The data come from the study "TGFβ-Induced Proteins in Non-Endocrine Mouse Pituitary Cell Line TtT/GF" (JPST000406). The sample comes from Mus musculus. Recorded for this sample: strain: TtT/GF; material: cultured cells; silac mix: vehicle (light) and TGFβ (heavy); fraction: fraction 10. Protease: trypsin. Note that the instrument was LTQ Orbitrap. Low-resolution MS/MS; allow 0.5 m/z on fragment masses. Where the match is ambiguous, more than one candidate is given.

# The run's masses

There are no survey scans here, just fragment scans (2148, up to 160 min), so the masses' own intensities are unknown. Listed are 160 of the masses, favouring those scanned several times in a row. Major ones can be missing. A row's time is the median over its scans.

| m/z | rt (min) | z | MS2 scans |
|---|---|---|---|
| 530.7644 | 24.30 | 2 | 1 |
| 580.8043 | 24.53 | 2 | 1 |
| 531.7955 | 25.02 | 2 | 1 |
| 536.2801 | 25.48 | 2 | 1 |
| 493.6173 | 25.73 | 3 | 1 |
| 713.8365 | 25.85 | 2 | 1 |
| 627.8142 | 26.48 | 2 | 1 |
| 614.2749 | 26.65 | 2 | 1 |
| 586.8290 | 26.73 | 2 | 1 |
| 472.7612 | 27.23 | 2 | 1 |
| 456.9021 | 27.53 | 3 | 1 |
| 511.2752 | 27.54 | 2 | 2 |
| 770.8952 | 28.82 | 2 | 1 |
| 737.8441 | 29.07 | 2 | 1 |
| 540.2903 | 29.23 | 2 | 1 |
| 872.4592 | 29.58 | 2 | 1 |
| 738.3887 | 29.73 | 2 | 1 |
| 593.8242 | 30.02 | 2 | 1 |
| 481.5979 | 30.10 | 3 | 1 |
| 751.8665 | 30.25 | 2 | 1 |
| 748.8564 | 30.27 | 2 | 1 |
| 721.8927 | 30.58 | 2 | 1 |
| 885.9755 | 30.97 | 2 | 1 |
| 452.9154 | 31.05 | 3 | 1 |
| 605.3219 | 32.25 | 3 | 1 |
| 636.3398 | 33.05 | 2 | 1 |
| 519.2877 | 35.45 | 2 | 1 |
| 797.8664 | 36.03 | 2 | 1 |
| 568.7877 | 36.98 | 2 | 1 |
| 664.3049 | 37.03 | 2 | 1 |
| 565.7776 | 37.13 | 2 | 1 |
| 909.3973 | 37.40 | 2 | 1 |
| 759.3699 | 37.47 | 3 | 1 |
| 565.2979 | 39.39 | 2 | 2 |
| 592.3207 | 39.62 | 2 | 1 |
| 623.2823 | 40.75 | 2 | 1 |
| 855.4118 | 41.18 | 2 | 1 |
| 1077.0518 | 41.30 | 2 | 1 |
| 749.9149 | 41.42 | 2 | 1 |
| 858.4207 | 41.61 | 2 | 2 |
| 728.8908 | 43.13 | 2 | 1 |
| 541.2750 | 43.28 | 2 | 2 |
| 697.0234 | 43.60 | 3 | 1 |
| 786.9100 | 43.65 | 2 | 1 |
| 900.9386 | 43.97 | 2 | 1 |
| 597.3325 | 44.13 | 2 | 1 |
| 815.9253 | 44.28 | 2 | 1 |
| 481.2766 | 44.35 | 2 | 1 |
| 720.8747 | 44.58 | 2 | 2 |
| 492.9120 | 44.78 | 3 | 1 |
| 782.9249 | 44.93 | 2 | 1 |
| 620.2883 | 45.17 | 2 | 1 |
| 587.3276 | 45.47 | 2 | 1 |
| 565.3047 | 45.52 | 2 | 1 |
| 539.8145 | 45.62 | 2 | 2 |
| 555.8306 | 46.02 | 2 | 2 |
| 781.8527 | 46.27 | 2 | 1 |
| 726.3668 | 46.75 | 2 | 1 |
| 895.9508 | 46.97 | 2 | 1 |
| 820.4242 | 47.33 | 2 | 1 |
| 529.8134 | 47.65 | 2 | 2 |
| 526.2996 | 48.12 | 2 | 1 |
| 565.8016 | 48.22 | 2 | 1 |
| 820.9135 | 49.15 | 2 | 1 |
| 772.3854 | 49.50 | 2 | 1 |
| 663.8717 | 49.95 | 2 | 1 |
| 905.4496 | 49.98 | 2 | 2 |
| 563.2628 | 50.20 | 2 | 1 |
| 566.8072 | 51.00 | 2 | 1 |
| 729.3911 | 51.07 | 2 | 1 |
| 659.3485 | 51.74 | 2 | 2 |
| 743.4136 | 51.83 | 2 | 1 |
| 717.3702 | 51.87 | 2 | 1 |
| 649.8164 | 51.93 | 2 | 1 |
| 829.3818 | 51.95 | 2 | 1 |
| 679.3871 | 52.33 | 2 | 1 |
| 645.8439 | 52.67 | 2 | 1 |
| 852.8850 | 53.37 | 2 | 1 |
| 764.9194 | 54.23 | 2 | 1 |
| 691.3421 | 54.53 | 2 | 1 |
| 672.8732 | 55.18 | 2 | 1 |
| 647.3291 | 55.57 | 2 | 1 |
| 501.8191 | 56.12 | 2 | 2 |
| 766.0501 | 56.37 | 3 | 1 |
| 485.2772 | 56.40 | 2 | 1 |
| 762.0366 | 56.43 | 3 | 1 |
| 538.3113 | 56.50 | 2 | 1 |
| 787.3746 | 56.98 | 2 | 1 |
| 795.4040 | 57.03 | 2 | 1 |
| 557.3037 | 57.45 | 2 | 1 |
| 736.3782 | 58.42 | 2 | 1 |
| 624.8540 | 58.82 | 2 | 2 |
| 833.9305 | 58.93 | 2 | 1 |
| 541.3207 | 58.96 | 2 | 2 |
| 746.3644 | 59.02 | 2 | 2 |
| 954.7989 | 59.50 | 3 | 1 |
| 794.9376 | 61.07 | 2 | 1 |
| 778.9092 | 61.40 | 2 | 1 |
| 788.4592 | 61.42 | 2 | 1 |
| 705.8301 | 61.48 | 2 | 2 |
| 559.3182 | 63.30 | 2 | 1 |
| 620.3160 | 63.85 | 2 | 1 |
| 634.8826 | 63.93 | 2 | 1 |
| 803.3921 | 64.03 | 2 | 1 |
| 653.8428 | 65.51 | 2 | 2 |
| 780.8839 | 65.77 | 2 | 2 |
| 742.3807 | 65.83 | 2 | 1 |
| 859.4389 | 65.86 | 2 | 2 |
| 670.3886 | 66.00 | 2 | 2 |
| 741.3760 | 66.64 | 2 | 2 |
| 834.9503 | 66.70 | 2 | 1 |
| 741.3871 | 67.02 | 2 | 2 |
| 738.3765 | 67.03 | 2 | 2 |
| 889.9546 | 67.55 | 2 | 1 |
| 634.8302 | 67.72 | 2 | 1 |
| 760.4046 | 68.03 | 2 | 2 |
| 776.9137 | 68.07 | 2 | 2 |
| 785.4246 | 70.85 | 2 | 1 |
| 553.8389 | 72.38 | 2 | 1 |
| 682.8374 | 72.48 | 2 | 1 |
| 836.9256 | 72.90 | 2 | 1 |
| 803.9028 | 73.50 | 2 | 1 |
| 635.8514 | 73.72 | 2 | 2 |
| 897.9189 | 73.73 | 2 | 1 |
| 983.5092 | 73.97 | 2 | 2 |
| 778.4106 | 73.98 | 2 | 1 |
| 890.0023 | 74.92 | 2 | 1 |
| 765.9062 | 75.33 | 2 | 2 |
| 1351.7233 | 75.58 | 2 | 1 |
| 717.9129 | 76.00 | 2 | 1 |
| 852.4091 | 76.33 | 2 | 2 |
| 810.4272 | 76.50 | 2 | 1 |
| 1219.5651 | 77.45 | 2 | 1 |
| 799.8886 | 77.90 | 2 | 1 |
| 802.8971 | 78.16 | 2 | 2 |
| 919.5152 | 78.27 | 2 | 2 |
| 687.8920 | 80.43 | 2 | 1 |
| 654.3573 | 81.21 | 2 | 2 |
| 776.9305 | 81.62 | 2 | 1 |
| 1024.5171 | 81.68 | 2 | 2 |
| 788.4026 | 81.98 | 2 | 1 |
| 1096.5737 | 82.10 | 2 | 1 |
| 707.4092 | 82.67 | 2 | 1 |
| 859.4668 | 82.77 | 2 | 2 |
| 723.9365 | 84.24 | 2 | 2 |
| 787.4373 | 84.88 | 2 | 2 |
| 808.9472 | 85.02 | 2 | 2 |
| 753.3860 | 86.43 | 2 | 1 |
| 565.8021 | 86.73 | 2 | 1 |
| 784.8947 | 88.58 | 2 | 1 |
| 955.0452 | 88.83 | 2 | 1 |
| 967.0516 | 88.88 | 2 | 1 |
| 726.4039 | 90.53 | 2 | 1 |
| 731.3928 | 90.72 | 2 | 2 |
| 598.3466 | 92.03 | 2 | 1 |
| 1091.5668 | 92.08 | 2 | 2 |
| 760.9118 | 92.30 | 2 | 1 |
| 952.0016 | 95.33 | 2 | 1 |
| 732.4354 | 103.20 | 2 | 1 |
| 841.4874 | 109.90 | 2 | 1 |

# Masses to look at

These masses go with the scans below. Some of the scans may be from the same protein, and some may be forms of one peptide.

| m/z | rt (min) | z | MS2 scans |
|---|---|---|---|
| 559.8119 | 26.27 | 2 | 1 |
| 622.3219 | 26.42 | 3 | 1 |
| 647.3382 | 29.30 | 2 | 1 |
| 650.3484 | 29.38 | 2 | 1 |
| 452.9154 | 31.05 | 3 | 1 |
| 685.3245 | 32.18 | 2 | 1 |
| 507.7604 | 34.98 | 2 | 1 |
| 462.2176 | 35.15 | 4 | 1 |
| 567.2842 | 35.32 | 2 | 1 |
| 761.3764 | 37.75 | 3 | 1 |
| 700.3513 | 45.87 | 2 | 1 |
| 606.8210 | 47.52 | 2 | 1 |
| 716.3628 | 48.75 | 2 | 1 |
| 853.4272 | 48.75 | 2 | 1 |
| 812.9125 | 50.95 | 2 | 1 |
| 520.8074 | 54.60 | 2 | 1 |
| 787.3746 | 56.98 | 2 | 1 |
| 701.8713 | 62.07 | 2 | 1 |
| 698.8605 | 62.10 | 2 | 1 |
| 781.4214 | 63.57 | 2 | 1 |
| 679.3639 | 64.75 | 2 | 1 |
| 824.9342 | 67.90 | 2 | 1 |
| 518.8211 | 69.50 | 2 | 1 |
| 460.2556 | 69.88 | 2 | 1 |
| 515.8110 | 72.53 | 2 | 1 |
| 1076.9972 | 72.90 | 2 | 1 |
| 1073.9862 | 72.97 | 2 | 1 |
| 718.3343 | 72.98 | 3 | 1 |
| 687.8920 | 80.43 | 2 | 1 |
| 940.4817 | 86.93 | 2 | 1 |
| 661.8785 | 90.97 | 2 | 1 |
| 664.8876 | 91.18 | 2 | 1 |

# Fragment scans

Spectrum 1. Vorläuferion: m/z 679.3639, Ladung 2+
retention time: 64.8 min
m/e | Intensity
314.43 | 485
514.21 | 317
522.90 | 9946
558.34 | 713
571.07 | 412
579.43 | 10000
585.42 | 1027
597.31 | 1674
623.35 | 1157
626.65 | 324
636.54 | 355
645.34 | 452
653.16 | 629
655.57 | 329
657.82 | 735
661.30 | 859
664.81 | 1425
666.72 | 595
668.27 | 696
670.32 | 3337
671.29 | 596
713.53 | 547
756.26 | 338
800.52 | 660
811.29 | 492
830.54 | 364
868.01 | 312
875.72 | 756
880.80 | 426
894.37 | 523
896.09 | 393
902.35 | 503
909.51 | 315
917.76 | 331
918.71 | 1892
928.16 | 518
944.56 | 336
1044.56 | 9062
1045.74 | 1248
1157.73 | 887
Ranked matches:
1) TVLPFSQEFQR[+6.0201] - near certain, 99%
From: Cytoplasmic FMR1-interacting protein 1 (Cyfip1, Q7TMB8)
Labelled peaks:
mz,ion
314.43,b3
522.90,y8^2+
558.34,b5
579.43,y9^2+
585.42,y4
645.34,b6
670.32,precursor-H2O^2+
713.53,y5
800.52,y6
1044.56,y8
1045.74,y8 M+1
1157.73,y9

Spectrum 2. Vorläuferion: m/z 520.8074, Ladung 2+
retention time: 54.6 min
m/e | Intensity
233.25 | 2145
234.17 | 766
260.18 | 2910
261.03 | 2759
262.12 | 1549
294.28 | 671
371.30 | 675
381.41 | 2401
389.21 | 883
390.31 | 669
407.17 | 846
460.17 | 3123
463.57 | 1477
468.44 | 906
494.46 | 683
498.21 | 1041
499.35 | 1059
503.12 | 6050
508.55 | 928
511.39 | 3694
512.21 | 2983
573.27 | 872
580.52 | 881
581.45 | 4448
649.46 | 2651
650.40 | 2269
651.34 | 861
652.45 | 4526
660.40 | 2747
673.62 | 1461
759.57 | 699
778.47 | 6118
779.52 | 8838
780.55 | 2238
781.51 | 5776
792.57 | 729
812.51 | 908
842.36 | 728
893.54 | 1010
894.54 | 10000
Ranked matches:
1) K[+6.0201]FVSLAELQ - near certain, 99%
From: Epoxide hydrolase 1 (Ephx1, Q9D379)
Labelled peaks:
mz,ion
260.18,y2
371.30,y3-H2O
381.41,b3
389.21,y3
460.17,y4
468.44,b4
511.39,precursor-H2O^2+
573.27,y5
581.45,b5
652.45,b6
660.40,y6
759.57,y7
781.51,b7
894.54,b8

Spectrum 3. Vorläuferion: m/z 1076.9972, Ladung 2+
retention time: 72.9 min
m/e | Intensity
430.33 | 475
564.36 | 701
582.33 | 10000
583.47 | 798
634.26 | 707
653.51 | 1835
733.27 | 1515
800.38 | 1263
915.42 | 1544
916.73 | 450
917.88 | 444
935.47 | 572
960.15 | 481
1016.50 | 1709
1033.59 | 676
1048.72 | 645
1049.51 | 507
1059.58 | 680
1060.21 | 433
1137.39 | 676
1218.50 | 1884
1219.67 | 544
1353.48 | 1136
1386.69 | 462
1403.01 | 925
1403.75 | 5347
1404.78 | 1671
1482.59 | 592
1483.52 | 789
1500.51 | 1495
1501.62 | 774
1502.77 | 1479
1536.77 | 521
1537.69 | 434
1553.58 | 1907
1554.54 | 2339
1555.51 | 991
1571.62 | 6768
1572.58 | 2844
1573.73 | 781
Ranked matches:
1) YAAC[+57.0215]NAVGQMATDFAPGFQK[+6.0201] - near certain, 99%
From: Importin-5 (Ipo5, Q8BKC5)
Labelled peaks:
mz,ion
564.36,y5-H2O
582.33,y5
583.47,y5 M+1
634.26,b6-NH3
653.51,y6
733.27,b7-NH3
800.38,y7
915.42,y8
935.47,b9
960.15,y18^2+
1016.50,y9
1137.39,b11
1218.50,y11
1219.67,y11 M+1
1353.48,b13
1386.69,y13-NH3
1403.75,y13
1404.78,y13 M+1
1482.59,b14-H2O
1483.52,b14-NH3
1500.51,b14
1501.62,b14 M+1
1502.77,y14
1553.58,b15-H2O
1554.54,b15-NH3
1555.51,b15-NH3 M+1
1571.62,b15
1572.58,b15 M+1

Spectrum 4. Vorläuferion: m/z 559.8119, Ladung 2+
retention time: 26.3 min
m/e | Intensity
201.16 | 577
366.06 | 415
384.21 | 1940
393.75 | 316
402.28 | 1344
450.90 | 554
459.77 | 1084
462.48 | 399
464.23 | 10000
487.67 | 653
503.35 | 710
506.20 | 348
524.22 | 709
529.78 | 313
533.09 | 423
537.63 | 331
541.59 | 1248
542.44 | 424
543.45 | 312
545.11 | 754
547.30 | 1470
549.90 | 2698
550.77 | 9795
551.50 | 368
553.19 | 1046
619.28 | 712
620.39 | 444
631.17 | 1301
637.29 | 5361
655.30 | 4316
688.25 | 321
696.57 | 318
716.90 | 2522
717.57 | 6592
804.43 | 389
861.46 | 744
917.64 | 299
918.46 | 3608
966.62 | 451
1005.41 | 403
Ranked matches:
1) LSGGSPGVPVDK[+6.0201] - near certain, 99%
From: Monofunctional C1-tetrahydrofolate synthase, mitochondrial (Mthfd1l, Q3V3R1)
Labelled peaks:
mz,ion
201.16,b2
384.21,b5-H2O
402.28,b5
459.77,y10^2+
464.23,y4
503.35,y11^2+
550.77,precursor-H2O^2+
637.29,b8-H2O
655.30,b8
717.57,y7
804.43,y8
861.46,y9
918.46,y10
966.62,b11
1005.41,y11

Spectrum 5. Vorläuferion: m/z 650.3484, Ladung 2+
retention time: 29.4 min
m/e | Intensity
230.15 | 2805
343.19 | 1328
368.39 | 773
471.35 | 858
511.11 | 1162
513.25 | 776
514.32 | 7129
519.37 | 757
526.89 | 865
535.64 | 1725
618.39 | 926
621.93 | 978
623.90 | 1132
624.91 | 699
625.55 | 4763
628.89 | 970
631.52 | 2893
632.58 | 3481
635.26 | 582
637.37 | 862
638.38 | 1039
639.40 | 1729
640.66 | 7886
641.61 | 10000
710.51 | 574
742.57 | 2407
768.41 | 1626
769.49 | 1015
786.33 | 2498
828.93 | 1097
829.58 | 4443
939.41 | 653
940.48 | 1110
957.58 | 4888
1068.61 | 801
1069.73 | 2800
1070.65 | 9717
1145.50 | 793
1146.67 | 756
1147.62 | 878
Ranked matches:
1) TQIQSVEPYTK[+6.0201] - near certain, 99%
From: Signal transducer and activator of transcription 3 (Stat3, P42227)
Labelled peaks:
mz,ion
230.15,b2
343.19,b3
471.35,b4
514.32,y4
526.89,y9-H2O^2+
639.40,b6-H2O
641.61,precursor-H2O^2+
742.57,y6
768.41,b7-H2O
769.49,b7-H2O M+1
786.33,b7
829.58,y7
939.41,y8-H2O
940.48,y8-NH3
957.58,y8
1070.65,y9
1147.62,b10

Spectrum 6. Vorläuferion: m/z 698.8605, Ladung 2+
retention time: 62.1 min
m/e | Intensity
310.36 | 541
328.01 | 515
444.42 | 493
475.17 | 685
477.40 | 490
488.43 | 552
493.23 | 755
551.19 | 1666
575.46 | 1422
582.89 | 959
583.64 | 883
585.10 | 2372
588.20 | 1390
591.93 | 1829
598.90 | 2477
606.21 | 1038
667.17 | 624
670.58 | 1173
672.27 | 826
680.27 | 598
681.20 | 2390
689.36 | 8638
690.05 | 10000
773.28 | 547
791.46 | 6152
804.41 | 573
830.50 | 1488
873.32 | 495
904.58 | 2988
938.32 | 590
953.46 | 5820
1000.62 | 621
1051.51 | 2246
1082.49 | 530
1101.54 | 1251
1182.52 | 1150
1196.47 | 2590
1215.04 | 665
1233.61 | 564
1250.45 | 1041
Ranked matches:
1) LTMFLTDSNNIK - near certain, 99%
From: Lysine--tRNA ligase (Kars1, Q99MN1)
Labelled peaks:
mz,ion
328.01,b3-H2O
475.17,b4-H2O
488.43,y4
493.23,b4
575.46,y5
582.89,y10-H2O^2+
588.20,b5-H2O
591.93,y10^2+
606.21,b5
672.27,y6-H2O
690.05,precursor-H2O^2+
773.28,y7-H2O
791.46,y7
804.41,b7-H2O
904.58,y8
1051.51,y9
1182.52,y10
1233.61,b11-NH3
1250.45,b11

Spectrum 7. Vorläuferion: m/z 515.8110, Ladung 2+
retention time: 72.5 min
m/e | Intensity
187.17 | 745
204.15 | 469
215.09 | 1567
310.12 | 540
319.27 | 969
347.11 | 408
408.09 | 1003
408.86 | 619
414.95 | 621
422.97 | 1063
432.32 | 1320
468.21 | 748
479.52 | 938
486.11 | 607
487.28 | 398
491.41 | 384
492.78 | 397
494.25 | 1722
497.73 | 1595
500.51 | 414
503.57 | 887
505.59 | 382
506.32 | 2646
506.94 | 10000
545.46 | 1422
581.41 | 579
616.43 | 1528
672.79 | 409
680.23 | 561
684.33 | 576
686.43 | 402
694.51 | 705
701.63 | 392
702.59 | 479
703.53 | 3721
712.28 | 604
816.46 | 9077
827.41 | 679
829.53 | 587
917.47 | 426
Ranked matches:
1) LTLSALLDGK - likely, 70%
2) LTLSALIDGK - long shot, 30%
These differ only by I and L, which have the same mass.
From: Non-selective voltage-gated ion channel VDAC1 (Vdac1, Q60932) (or a close relative)
Labelled peaks (best match):
mz,ion
204.15,y2
215.09,b2
310.12,b3-H2O
319.27,y3
432.32,y4
468.21,b5-H2O
486.11,b5
506.94,precursor-H2O^2+
545.46,y5
581.41,b6-H2O
616.43,y6
686.43,y7-NH3
694.51,b7-H2O
703.53,y7
712.28,b7
816.46,y8
827.41,b8
917.47,y9

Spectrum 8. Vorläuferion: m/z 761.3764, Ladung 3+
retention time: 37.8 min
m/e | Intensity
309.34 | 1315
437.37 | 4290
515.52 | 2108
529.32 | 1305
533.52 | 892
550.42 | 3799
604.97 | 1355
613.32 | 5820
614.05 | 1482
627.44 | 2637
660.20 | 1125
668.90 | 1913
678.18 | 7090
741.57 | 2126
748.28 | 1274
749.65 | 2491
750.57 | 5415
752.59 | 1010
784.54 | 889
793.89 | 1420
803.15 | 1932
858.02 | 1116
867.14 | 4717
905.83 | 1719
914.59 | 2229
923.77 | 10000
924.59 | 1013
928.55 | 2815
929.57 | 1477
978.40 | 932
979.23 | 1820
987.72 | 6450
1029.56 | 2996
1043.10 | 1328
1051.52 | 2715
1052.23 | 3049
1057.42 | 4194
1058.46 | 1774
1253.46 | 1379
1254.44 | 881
Ranked matches:
1) VYHDPSTQEPVTYSQLQQR[+6.0201] - near certain, 99%
From: Plectin (Plec, Q9QXS1)
Labelled peaks:
mz,ion
309.34,y2
437.37,y3
515.52,y8^2+ or b4
529.32,b9^2+
550.42,y4
613.32,y10^2+
627.44,b11^2+
668.90,b12-H2O^2+ or y11-H2O^2+
678.18,y11^2+ or b12^2+
750.57,b13-H2O^2+
793.89,b14-H2O^2+
803.15,b14^2+
858.02,b15-H2O^2+
867.14,b15^2+
914.59,b16-H2O^2+
923.77,b16^2+
928.55,y7 or b8
987.72,b17^2+
1029.56,y8
1051.52,b18^2+
1057.42,b9
1058.46,b9 M+1
1253.46,b11
1254.44,b11 M+1

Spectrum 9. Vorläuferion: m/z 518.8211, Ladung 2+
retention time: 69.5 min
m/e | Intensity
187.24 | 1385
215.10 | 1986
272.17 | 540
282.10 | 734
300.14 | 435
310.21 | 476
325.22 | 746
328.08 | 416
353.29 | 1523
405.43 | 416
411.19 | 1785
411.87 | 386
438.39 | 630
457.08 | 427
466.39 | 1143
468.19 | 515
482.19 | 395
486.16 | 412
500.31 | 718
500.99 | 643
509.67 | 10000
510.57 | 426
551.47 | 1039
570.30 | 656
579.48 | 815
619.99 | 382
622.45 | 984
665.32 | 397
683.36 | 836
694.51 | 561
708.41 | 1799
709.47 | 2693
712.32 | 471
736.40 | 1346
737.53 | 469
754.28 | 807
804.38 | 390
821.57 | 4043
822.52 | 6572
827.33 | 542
Ranked matches:
1) LTLSALLDGK[+6.0201] - likely, 70%
2) LTLSALIDGK[+6.0201] - long shot, 30%
These differ only by I and L, which have the same mass.
From: Non-selective voltage-gated ion channel VDAC1 (Vdac1, Q60932) (or a close relative)
Labelled peaks (best match):
mz,ion
187.24,a2
215.10,b2
300.14,a3
310.21,b3-H2O
325.22,y3
328.08,b3
411.87,y8^2+
438.39,y4
468.19,b5-H2O
486.16,b5
509.67,precursor-H2O^2+
551.47,y5
622.45,y6
694.51,b7-H2O
709.47,y7
712.32,b7
822.52,y8

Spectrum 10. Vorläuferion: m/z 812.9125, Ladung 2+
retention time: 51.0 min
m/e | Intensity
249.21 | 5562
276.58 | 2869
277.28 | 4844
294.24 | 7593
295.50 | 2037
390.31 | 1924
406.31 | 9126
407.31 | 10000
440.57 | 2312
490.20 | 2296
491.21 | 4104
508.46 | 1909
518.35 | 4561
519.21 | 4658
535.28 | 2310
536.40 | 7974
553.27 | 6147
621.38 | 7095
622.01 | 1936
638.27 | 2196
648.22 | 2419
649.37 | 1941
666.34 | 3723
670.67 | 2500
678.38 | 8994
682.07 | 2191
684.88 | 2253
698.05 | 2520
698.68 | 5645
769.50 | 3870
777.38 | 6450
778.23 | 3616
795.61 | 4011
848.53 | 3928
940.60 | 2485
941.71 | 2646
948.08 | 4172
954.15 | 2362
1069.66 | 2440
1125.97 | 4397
Ranked matches:
1) WVDVGGAYVGPTQNR[+6.0201] - near certain, 99%
From: Amine oxidase [flavin-containing] A (Maoa, Q64133)
Labelled peaks:
mz,ion
277.28,y2-H2O
295.50,y2
621.38,y5
670.67,y13^2+
678.38,y6
777.38,y7
778.23,y7 M+1
848.53,b8
940.60,y8

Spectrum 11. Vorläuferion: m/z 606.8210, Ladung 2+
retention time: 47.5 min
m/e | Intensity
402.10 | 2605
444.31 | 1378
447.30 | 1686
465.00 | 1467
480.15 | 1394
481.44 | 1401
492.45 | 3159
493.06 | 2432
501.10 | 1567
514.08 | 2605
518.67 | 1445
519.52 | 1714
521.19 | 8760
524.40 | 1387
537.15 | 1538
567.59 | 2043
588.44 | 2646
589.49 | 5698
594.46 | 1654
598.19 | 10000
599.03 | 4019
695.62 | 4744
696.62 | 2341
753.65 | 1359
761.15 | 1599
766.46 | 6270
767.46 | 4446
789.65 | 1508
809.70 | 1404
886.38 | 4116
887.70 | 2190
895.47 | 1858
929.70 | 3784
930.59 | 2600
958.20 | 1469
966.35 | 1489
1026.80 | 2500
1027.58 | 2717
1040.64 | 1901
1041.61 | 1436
Ranked matches:
1) WPYAGTAEAIK[+6.0201] - near certain, 98%
From: Glutamine amidotransferase-like class 1 domain-containing protein 3, mitochondrial (Gatd3, Q9D172)
Labelled peaks:
mz,ion
447.30,b3
514.08,y10^2+
519.52,y5-H2O
598.19,precursor-H2O^2+
695.62,y7
696.62,y7 M+1
766.46,y8
929.70,y9
930.59,y9 M+1
1026.80,y10

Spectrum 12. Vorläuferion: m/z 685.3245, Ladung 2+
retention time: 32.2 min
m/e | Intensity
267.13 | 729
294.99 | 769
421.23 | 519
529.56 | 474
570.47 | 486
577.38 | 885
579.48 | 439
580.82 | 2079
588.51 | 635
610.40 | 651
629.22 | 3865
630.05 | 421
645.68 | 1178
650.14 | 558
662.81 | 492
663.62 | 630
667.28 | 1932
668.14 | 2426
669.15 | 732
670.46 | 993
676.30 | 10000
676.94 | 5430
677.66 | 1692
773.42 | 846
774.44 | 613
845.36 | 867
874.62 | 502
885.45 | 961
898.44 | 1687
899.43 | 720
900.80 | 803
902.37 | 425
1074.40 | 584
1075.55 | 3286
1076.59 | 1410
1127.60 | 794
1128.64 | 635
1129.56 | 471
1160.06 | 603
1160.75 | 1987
Ranked matches:
1) YMSNTYEQLSK[+6.0201] - toss-up, 45%
From: Ubiquitin carboxyl-terminal hydrolase 4 (Usp4, P35123), if the peptide is right
Labelled peaks:
mz,ion
267.13,a2
294.99,b2
610.40,y5
676.30,precursor-H2O^2+
773.42,y6
874.62,y7
1075.55,y9
1076.59,y9 M+1

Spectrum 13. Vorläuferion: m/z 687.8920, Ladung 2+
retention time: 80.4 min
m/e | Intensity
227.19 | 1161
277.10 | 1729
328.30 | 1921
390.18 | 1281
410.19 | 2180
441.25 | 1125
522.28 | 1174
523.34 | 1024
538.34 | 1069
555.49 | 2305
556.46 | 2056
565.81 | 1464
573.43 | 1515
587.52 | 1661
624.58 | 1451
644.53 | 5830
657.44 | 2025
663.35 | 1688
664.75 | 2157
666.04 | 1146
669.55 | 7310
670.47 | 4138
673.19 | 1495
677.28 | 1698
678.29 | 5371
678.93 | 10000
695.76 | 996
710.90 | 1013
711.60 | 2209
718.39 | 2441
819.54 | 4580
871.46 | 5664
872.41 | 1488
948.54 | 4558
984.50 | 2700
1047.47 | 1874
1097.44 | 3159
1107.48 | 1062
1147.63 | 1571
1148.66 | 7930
Ranked matches:
1) IISLETYNLFR[+6.0201] - near certain, 99%
From: Plectin (Plec, Q9QXS1)
Labelled peaks:
mz,ion
227.19,b2
328.30,y2
410.19,y6^2+
441.25,y3
538.34,b5-H2O or y4-NH3
555.49,y4
565.81,y9-H2O^2+
657.44,b6
678.93,precursor-H2O^2+
718.39,y5
819.54,y6
948.54,y7
1148.66,y9

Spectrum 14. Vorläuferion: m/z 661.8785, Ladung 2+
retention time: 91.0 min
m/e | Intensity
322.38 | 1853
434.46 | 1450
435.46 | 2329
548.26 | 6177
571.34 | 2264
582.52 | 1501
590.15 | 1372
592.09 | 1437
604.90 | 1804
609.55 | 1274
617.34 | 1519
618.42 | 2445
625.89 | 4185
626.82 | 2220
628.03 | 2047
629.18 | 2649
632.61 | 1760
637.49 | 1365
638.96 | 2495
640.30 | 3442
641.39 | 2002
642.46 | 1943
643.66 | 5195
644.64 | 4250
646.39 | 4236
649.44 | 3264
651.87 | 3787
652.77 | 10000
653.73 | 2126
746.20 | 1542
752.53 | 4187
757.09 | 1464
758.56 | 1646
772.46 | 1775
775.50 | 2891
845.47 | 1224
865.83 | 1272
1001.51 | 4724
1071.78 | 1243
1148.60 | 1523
Ranked matches:
1) AAVESLGFILFR - near certain, 99%
From: 26S proteasome non-ATPase regulatory subunit 1 (Psmd1, Q3TXS7)
Labelled peaks:
mz,ion
322.38,y2
435.46,y3
548.26,y4
571.34,b6
652.77,precursor-H2O^2+
752.53,y6
775.50,b8
1001.51,b10
1148.60,b11

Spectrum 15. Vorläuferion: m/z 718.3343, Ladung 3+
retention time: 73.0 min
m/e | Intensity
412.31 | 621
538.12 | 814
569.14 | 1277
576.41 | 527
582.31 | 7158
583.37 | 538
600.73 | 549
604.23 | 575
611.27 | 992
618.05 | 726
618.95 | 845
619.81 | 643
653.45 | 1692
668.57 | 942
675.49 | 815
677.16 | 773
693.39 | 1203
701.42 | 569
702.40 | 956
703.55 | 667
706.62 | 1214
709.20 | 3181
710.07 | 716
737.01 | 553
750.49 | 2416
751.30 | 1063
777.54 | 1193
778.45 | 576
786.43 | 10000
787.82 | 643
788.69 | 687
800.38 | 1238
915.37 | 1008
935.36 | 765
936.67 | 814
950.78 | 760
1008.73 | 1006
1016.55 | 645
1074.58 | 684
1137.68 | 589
Same neutral mass as scan 3, at another charge and at about the same time. The peaks in common include that scan's b9, y5, y6, y7, y8 and y9.
Ranked matches:
1) YAAC[+57.0215]NAVGQMATDFAPGFQK[+6.0201] - very likely, 90%
From: Importin-5 (Ipo5, Q8BKC5)
Labelled peaks:
mz,ion
569.14,b11^2+
582.31,y5
583.37,y5 M+1
600.73,y11-H2O^2+
653.45,y6
668.57,b13-H2O^2+
677.16,b13^2+
693.39,y13-H2O^2+
702.40,y13^2+
750.49,b7 or b14^2+
777.54,b15-H2O^2+
786.43,b15^2+
800.38,y7
915.37,y8
935.36,b9
1016.55,y9

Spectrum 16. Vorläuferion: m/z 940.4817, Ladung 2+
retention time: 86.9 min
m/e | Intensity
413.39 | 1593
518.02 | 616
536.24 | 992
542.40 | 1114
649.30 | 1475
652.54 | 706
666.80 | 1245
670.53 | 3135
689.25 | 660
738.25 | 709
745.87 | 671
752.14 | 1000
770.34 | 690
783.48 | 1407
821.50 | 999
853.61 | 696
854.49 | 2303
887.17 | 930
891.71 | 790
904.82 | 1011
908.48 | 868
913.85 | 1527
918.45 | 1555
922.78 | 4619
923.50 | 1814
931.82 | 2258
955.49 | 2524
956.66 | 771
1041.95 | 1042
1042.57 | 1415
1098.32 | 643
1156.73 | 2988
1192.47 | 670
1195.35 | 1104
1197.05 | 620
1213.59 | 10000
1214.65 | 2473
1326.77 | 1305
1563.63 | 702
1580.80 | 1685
Ranked matches:
1) MSSTFIGNSTAIQELFK[+6.0201] - near certain, 99%
From: Tubulin beta-3 chain (Tubb3, Q9ERD7)
Labelled peaks:
mz,ion
413.39,y3
536.24,b5-H2O
542.40,y4
649.30,b6-H2O
652.54,y5-H2O
670.53,y5
783.48,y6
854.49,y7
908.48,b9-NH3
931.82,precursor-H2O^2+
955.49,y8
956.66,y8 M+1
1042.57,y9
1156.73,y10
1192.47,b12-H2O
1213.59,y11
1214.65,y11 M+1
1326.77,y12
1563.63,b15-NH3
1580.80,b15

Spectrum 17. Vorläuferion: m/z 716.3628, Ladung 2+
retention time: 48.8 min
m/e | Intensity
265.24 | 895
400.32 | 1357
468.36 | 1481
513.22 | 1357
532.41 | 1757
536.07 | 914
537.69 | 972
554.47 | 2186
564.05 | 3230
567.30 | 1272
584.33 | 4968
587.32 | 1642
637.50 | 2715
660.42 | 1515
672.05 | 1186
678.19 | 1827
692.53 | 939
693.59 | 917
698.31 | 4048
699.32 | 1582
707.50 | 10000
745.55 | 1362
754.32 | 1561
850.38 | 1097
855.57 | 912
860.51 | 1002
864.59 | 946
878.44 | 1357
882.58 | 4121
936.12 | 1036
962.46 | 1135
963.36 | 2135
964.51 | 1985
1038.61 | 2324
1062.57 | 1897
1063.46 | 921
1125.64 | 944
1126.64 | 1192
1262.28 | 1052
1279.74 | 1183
Ranked matches:
1) YTEGVQSLNWTK[+6.0201] - near certain, 99%
From: FACT complex subunit SPT16 (Supt16h, Q920B9)
Labelled peaks:
mz,ion
265.24,b2
532.41,b5-H2O
554.47,y4
584.33,y10^2+
660.42,b6-H2O
678.19,b6
707.50,precursor-H2O^2+
754.32,y6
860.51,b8-H2O
878.44,b8
882.58,y7
1038.61,y9
1279.74,b11

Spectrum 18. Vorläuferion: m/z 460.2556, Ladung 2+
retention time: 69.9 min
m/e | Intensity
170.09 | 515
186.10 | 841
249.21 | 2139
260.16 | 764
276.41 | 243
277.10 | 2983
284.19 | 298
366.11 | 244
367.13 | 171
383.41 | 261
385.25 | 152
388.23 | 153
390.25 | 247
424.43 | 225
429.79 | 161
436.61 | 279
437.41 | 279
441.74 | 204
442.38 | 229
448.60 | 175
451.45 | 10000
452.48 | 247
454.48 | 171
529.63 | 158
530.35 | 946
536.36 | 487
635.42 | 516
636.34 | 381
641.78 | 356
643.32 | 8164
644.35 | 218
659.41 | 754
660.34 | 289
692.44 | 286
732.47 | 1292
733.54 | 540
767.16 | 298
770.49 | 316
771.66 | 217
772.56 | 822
Ranked matches:
1) FELFVMK[+6.0201] - near certain, 99%
From: Lysine--tRNA ligase (Kars1, Q99MN1)
Labelled peaks:
mz,ion
249.21,a2
277.10,b2
284.19,y2
383.41,y3
390.25,b3
451.45,precursor-H2O^2+
530.35,y4
643.32,y5
644.35,y5 M+1
772.56,y6

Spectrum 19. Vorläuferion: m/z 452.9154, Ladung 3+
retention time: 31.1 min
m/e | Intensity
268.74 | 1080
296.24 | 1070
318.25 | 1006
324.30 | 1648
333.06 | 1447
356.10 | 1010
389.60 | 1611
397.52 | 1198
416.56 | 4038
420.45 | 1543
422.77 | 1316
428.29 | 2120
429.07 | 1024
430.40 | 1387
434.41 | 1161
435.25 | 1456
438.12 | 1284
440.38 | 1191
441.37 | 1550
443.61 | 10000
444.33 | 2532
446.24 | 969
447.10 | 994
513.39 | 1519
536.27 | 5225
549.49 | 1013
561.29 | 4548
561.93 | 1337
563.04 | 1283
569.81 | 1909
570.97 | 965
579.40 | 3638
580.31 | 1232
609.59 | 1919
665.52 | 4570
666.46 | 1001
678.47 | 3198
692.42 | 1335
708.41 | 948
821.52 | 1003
Ranked matches:
1) TK[+6.0201]DDIIEFAHR[+6.0201] - near certain, 99%
From: Protein disulfide-isomerase TMX3 (Tmx3, Q8BXZ1)
Labelled peaks:
mz,ion
318.25,y2
446.24,y7^2+
536.27,y4
561.29,y9^2+
579.40,b5
580.31,b5 M+1
665.52,y5
666.46,y5 M+1
692.42,b6
821.52,b7

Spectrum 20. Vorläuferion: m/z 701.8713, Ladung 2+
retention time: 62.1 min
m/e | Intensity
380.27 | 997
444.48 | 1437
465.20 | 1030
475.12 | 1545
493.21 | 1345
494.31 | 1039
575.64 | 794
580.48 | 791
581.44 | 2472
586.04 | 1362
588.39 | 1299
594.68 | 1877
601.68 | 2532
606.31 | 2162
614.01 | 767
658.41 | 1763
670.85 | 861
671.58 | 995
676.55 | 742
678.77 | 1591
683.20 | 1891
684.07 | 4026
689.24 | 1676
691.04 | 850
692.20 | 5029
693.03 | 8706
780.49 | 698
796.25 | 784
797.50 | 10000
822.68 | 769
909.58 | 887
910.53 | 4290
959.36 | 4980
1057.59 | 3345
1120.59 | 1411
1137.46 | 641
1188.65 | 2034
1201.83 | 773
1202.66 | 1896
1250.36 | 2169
Against scan 6, the neutral mass is about 6.02 Da heavier. Recurring here: that scan's b4 and b5. Shifted by that mass: that scan's y4 to 494.31, y5 to 581.44, y7 to 797.50, y8 to 910.53, y9 to 1057.59.
Ranked matches:
1) LTMFLTDSNNIK[+6.0201] - near certain, 99%
From: Lysine--tRNA ligase (Kars1, Q99MN1)
Labelled peaks:
mz,ion
380.27,y3
465.20,a4
475.12,b4-H2O
493.21,b4
494.31,y4
581.44,y5
586.04,y10-H2O^2+
588.39,b5-H2O
606.31,b5
693.03,precursor-H2O^2+
780.49,y7-NH3
797.50,y7
909.58,b8
910.53,y8
1057.59,y9
1120.59,b10-NH3
1137.46,b10
1188.65,y10

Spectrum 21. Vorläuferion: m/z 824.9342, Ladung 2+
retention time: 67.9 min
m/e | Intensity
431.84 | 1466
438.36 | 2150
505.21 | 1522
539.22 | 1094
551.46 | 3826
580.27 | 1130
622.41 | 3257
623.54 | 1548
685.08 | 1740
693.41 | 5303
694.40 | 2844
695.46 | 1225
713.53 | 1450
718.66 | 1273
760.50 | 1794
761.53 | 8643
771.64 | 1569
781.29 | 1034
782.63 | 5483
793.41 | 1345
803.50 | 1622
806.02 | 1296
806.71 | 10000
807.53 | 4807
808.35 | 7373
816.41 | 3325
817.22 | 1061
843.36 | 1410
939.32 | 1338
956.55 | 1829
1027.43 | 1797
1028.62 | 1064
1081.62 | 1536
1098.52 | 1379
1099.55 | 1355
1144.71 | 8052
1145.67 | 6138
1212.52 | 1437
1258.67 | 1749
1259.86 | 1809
Ranked matches: unassigned

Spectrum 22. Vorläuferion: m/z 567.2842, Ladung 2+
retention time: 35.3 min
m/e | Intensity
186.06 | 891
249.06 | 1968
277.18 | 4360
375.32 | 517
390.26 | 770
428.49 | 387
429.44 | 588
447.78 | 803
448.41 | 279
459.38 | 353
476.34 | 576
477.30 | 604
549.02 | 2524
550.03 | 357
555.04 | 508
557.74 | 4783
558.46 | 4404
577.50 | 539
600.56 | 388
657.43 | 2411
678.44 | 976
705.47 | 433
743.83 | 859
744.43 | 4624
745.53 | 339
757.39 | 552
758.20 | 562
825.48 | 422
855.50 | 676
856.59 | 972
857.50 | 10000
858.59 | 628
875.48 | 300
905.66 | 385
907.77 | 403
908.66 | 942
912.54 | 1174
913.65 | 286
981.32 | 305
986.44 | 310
Ranked matches:
1) FELSGC[+57.0215]TSVK[+6.0201] - near certain, 99%
From: CCN family member 2 (Ccn2, P29268)
Labelled peaks:
mz,ion
249.06,a2
277.18,b2
390.26,b3
429.44,y8^2+
459.38,b4-H2O
477.30,b4
558.46,precursor-H2O^2+
657.43,y6
744.43,y7
745.53,y7 M+1
857.50,y8
858.59,y8 M+1
986.44,y9

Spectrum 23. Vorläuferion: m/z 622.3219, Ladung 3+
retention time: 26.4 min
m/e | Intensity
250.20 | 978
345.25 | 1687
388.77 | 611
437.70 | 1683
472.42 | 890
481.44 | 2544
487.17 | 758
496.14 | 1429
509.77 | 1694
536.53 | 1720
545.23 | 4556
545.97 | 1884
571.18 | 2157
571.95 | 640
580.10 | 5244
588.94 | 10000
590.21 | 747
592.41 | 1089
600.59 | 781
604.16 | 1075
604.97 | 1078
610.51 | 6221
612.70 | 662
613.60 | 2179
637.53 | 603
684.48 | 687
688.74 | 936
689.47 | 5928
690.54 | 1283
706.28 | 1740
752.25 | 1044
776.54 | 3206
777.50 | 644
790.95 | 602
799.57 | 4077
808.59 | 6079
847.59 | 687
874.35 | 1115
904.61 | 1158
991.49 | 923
Ranked matches:
1) VNHEPEPASGASPGATIPK[+6.0201] - near certain, 99%
From: Myc box-dependent-interacting protein 1 (Bin1, O08539)
Labelled peaks:
mz,ion
250.20,y2
345.25,y3-H2O or y7^2+
388.77,y8^2+
437.70,b8^2+
472.42,b9-H2O^2+
481.44,b9^2+
496.14,y11^2+
509.77,b10^2+
536.53,b11-H2O^2+
545.23,b11^2+
580.10,y13^2+ or b12-H2O^2+
588.94,b12^2+
592.41,y6
637.53,b13^2+
684.48,y15-H2O^2+
689.47,y7
690.54,y7 M+1
706.28,b6
752.25,b16^2+
776.54,y8
777.50,y8 M+1
799.57,b17-H2O^2+
808.59,b17^2+
847.59,y9
874.35,b8
904.61,y10
991.49,y11

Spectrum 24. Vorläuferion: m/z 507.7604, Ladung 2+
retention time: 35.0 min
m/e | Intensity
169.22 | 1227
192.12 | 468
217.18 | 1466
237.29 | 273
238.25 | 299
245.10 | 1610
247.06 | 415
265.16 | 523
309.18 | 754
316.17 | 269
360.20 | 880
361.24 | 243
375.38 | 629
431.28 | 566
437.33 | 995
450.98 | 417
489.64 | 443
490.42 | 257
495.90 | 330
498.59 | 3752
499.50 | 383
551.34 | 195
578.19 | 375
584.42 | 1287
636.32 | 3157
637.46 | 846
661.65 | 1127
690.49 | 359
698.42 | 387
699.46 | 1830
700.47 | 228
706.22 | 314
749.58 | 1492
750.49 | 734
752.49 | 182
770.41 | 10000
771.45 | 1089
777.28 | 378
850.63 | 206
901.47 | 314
Ranked matches:
1) LMADFQAGR[+6.0201] - near certain, 99%
From: Plectin (Plec, Q9QXS1)
Labelled peaks:
mz,ion
217.18,a2
238.25,y2
245.10,b2
309.18,y3
316.17,b3
431.28,b4
437.33,y4
498.59,precursor-H2O^2+
578.19,b5
584.42,y5
699.46,y6
700.47,y6 M+1
752.49,y7-H2O
770.41,y7
771.45,y7 M+1
777.28,b7
901.47,y8

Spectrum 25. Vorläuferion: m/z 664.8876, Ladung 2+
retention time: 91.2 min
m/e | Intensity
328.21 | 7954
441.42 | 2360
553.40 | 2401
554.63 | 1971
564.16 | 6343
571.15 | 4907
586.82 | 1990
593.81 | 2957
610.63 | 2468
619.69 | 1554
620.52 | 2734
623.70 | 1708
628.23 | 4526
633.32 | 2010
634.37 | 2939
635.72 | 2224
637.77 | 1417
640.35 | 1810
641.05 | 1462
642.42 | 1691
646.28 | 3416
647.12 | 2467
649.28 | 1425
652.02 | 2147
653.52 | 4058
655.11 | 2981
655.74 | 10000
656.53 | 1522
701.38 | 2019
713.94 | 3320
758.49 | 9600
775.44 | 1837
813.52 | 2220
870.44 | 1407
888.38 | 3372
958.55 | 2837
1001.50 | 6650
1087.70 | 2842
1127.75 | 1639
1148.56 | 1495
Against scan 14, this peptide measures about 6.02 Da heavier. Shared peaks include that scan's b6, b8, b10 and b11. Moved by the same mass: scan 14's y2 to 328.21, y3 to 441.42, y6 to 758.49.
Ranked matches:
1) AAVESLGFILFR[+6.0201] - near certain, 99%
From: 26S proteasome non-ATPase regulatory subunit 1 (Psmd1, Q3TXS7)
Labelled peaks:
mz,ion
328.21,y2
441.42,y3
553.40,b6-H2O
571.15,b6
593.81,y10^2+
628.23,b7
655.74,precursor-H2O^2+
701.38,y5
758.49,y6
775.44,b8
870.44,b9-H2O
888.38,b9
958.55,y8
1001.50,b10
1087.70,y9
1148.56,b11

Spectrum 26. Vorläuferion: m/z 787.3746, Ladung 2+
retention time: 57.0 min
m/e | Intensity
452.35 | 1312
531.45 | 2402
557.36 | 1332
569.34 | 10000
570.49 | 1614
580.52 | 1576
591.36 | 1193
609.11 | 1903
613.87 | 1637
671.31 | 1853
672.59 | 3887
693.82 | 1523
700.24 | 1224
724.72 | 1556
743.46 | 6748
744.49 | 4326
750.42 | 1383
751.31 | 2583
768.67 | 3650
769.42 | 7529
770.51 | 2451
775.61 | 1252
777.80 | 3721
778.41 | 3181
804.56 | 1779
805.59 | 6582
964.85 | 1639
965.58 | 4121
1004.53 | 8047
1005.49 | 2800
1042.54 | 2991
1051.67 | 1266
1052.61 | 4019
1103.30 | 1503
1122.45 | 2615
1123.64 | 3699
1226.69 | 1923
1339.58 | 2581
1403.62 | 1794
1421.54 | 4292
Ranked matches:
1) SSFEASC[+57.0215]PQQWIK[+6.0201] - near certain, 99%
From: Cytochrome c oxidase assembly factor 6 homolog (Coa6, Q8BGD8)
Labelled peaks:
mz,ion
452.35,y3
580.52,y4
591.36,b6-H2O
609.11,b6
751.31,b7-H2O
769.42,b7
770.51,b7 M+1
778.41,precursor-H2O^2+
805.59,y6
965.58,y7
1052.61,y8
1122.45,b10
1123.64,y9
1403.62,b12-H2O
1421.54,b12

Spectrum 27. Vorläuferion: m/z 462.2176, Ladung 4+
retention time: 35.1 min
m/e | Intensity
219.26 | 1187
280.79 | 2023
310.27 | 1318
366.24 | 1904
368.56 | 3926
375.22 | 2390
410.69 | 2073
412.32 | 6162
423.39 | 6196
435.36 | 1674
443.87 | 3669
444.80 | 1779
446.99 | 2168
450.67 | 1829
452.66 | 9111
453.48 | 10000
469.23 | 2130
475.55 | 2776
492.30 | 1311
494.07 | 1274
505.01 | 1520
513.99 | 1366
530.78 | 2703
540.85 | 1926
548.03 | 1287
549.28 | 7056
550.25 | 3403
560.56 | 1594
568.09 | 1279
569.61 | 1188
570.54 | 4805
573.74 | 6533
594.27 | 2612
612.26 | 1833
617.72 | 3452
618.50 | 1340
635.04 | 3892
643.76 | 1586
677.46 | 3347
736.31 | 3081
Ranked matches:
1) HTEMIHNYMEHLER[+6.0201] - near certain, 99%
From: C-Jun-amino-terminal kinase-interacting protein 4 (Spag9, Q58A65)
Labelled peaks:
mz,ion
280.79,y4^2+
310.27,y2
375.22,b6^2+
412.32,y9^3+
423.39,y3
475.55,b11^3+
492.30,y7^2+
505.01,b8-H2O^2+
513.99,b8^2+
549.28,y8^2+
560.56,y4
570.54,y13^3+ or b9-H2O^2+
594.27,b5-H2O
612.26,b5
617.72,y9^2+
635.04,b10-H2O^2+
643.76,b10^2+

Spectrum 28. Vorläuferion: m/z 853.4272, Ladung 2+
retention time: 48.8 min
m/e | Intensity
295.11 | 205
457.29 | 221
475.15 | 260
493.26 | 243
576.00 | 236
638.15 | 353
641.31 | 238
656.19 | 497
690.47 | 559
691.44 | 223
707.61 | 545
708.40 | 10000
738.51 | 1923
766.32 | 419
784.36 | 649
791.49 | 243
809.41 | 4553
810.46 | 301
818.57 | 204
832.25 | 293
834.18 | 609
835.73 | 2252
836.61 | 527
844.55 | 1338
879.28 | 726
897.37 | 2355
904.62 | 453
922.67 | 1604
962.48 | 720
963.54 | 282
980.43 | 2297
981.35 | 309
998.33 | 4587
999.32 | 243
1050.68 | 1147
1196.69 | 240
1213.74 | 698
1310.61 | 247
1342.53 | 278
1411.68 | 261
Ranked matches:
1) SYIEYQLTPTNTNR[+6.0201] - near certain, 99%
From: Sorting nexin-9 (Snx9, Q91VH2)
Labelled peaks:
mz,ion
295.11,y2
475.15,b4-H2O
638.15,b5-H2O
656.19,b5
690.47,y6-H2O
708.40,y6
766.32,b6-H2O
784.36,b6
791.49,y7-H2O
809.41,y7
810.46,y7 M+1
844.55,precursor-H2O^2+
897.37,b7
904.62,y8-H2O
922.67,y8
980.43,b8-H2O
998.33,b8
999.32,b8 M+1
1050.68,y9
1213.74,y10
1310.61,b11
1342.53,y11
1411.68,b12

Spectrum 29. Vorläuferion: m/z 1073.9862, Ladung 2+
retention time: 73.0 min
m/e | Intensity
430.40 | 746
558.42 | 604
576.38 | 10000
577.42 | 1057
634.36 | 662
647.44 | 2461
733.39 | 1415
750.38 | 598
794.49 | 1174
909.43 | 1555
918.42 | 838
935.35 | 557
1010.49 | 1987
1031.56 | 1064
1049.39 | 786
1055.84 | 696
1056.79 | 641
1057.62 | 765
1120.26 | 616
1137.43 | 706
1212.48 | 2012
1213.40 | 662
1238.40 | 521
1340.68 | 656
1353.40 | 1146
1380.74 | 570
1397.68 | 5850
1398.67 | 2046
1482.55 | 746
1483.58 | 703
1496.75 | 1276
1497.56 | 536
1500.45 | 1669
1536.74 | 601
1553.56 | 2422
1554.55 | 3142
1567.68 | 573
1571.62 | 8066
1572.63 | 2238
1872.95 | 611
Against scan 3, the neutral mass is about 6.02 Da lighter. Recurring here: that scan's b9, b11, b13, b14 and b15. Moved by the same mass: scan 3's y5 to 576.38, y6 to 647.44, y7 to 794.49, y8 to 909.43, y9 to 1010.49.
Ranked matches:
1) YAAC[+57.0215]NAVGQMATDFAPGFQK - near certain, 99%
From: Importin-5 (Ipo5, Q8BKC5)
Labelled peaks:
mz,ion
558.42,y5-H2O
576.38,y5
577.42,y5 M+1
634.36,b6-NH3
647.44,y6
733.39,b7-NH3
750.38,b7
794.49,y7
909.43,y8
918.42,b9-NH3
935.35,b9
1010.49,y9
1049.39,b10-NH3
1120.26,b11-NH3
1137.43,b11
1212.48,y11
1213.40,y11 M+1
1238.40,b12
1340.68,y12
1353.40,b13
1380.74,y13-NH3
1397.68,y13
1398.67,y13 M+1
1482.55,b14-H2O
1496.75,y14
1497.56,y14 M+1
1500.45,b14
1553.56,b15-H2O
1554.55,b15-NH3
1567.68,y15
1571.62,b15
1572.63,b15 M+1
1872.95,b18

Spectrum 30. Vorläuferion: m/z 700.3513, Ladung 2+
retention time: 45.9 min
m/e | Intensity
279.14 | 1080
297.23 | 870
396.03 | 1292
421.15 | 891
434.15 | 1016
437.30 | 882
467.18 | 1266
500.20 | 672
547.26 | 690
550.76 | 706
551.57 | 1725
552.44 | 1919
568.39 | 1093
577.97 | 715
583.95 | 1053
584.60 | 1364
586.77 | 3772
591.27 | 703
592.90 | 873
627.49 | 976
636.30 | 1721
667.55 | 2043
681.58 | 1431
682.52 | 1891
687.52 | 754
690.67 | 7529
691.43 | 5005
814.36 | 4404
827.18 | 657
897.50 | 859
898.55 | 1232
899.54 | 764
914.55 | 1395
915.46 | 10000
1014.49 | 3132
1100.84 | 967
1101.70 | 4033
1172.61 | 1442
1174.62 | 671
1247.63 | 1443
Ranked matches:
1) GAVASVTFDDFHK[+6.0201] - near certain, 99%
From: Major vault protein (Mvp, Q9EQK5)
Labelled peaks:
mz,ion
437.30,y3
467.18,b6-H2O
551.57,y9^2+
552.44,y4
568.39,b7-H2O
577.97,y10-H2O^2+
586.77,y10^2+
627.49,y11-H2O^2+
636.30,y11^2+
667.55,y5
814.36,y6
897.50,y7-H2O
898.55,y7-NH3
899.54,y7-NH3 M+1
915.46,y7
1014.49,y8
1101.70,y9
1172.61,y10
1247.63,b12

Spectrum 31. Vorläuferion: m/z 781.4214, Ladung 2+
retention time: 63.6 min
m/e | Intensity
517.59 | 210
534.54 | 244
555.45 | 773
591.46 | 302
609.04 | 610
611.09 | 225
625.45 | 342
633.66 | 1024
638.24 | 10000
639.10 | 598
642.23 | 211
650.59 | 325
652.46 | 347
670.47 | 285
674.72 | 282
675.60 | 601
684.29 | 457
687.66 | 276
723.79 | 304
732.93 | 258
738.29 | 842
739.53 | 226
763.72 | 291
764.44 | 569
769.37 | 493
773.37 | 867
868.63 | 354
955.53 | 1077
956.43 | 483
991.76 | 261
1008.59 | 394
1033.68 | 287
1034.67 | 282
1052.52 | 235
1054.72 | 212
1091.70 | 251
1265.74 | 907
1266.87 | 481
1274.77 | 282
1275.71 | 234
Ranked matches:
1) STVPSGPPMTAILER[+6.0201] - long shot, 25%
2) DGLGLC[+57.0215]ARIHRHR selected as M+1 - long shot, 10%
The evidence is split between these peptides.
From: Myotubularin-related protein 5 (Sbf1, Q6ZPE2), if the peptide is right
Labelled peaks (best match):
mz,ion
638.24,y12^2+
738.29,y14^2+
773.37,precursor-NH3^2+
955.53,b10
956.43,b10 M+1
1008.59,b11-H2O
1033.68,y9
1274.77,y12
1275.71,y12 M+1

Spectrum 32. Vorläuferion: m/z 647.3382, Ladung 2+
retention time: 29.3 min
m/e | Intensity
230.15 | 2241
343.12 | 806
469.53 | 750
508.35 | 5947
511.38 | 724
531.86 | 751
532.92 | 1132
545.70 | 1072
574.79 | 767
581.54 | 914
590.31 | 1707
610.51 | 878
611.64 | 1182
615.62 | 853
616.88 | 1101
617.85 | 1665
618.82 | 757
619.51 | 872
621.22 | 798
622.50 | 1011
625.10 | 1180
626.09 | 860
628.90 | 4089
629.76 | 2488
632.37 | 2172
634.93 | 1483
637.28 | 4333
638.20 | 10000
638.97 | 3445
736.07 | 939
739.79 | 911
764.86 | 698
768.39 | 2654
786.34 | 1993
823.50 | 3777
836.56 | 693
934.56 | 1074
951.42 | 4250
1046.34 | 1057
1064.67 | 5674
Compared with scan 5, this peptide measures about 6.02 Da lighter. Recurring here: that scan's b2, b3 and b7. Moved by the same mass: scan 5's y4 to 508.35, y7 to 823.50, y8 to 951.42, y9 to 1064.67.
Ranked matches:
1) TQIQSVEPYTK - near certain, 99%
From: Signal transducer and activator of transcription 3 (Stat3, P42227)
Labelled peaks:
mz,ion
230.15,b2
343.12,b3
508.35,y4
532.92,y9^2+
637.28,y5
638.20,precursor-H2O^2+
768.39,b7-H2O
786.34,b7
823.50,y7
951.42,y8
1046.34,b9
1064.67,y9

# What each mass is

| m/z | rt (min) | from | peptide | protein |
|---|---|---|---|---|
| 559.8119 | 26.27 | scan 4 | LSGGSPGVPVDK[+6.0201] | Mthfd1l |
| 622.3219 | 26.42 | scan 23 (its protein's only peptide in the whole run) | VNHEPEPASGASPGATIPK[+6.0201] | Bin1 (rests on one peptide) |
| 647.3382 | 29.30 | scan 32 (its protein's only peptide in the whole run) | TQIQSVEPYTK | Stat3 (rests on one peptide) |
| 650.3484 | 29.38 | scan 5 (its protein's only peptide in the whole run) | TQIQSVEPYTK[+6.0201] | Stat3 (rests on one peptide) |
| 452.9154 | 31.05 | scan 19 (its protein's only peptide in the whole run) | TK[+6.0201]DDIIEFAHR[+6.0201] | Tmx3 (rests on one peptide) |
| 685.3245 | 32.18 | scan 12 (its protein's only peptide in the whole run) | YMSNTYEQLSK[+6.0201] (only a guess) | Usp4, if the peptide is right (rests on one peptide) |
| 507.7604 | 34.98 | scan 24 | LMADFQAGR[+6.0201] | Plec |
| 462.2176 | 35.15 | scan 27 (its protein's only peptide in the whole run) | HTEMIHNYMEHLER[+6.0201] | Spag9 (rests on one peptide) |
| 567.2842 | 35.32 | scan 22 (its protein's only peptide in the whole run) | FELSGC[+57.0215]TSVK[+6.0201] | Ccn2 (rests on one peptide) |
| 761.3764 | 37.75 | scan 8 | VYHDPSTQEPVTYSQLQQR[+6.0201] | Plec |
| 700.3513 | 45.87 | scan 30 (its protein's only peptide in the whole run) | GAVASVTFDDFHK[+6.0201] | Mvp (rests on one peptide) |
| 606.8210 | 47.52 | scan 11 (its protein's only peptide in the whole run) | WPYAGTAEAIK[+6.0201] | Gatd3 (rests on one peptide) |
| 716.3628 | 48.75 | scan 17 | YTEGVQSLNWTK[+6.0201] | Supt16h |
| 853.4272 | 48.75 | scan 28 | SYIEYQLTPTNTNR[+6.0201] | Snx9 |
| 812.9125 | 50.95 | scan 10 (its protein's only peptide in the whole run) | WVDVGGAYVGPTQNR[+6.0201] | Maoa (rests on one peptide) |
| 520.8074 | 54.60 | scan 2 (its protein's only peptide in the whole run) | K[+6.0201]FVSLAELQ | Ephx1 (rests on one peptide) |
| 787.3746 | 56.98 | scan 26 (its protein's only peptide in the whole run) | SSFEASC[+57.0215]PQQWIK[+6.0201] | Coa6 (rests on one peptide) |
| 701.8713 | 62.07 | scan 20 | LTMFLTDSNNIK[+6.0201] | Kars1 |
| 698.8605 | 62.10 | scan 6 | LTMFLTDSNNIK | Kars1 |
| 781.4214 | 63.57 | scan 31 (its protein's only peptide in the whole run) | STVPSGPPMTAILER[+6.0201] (only a guess) | Sbf1, if the peptide is right (rests on one peptide) |
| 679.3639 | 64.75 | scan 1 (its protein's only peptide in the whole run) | TVLPFSQEFQR[+6.0201] | Cyfip1 (rests on one peptide) |
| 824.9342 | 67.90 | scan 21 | no label | - |
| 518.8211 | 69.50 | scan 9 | LTLSALLDGK[+6.0201] (I or L uncertain) | Vdac1 (or a close relative) |
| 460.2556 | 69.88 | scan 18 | FELFVMK[+6.0201] | Kars1 |
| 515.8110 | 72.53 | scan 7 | LTLSALLDGK (I or L uncertain) | Vdac1 (or a close relative) |
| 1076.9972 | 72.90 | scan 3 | YAAC[+57.0215]NAVGQMATDFAPGFQK[+6.0201] | Ipo5 |
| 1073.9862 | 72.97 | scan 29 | YAAC[+57.0215]NAVGQMATDFAPGFQK | Ipo5 |
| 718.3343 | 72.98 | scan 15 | YAAC[+57.0215]NAVGQMATDFAPGFQK[+6.0201] | Ipo5 |
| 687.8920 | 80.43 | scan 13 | IISLETYNLFR[+6.0201] | Plec |
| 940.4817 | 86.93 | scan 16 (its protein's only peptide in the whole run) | MSSTFIGNSTAIQELFK[+6.0201] | Tubb3 (rests on one peptide) |
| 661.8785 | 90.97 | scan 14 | AAVESLGFILFR | Psmd1 |
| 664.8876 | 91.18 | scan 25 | AAVESLGFILFR[+6.0201] | Psmd1 |

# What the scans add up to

- Scans 6, 18 and 20: 2 peptides of Lysine--tRNA ligase (Kars1, Q99MN1). These scans cover residues 484-490 and 552-563 of its 595 residues.
- Scans 8, 13 and 24: 3 peptides of Plectin (Plec, Q9QXS1). These scans cover residues 3324-3342, 3748-3756 and 3801-3811 of its 4691 residues.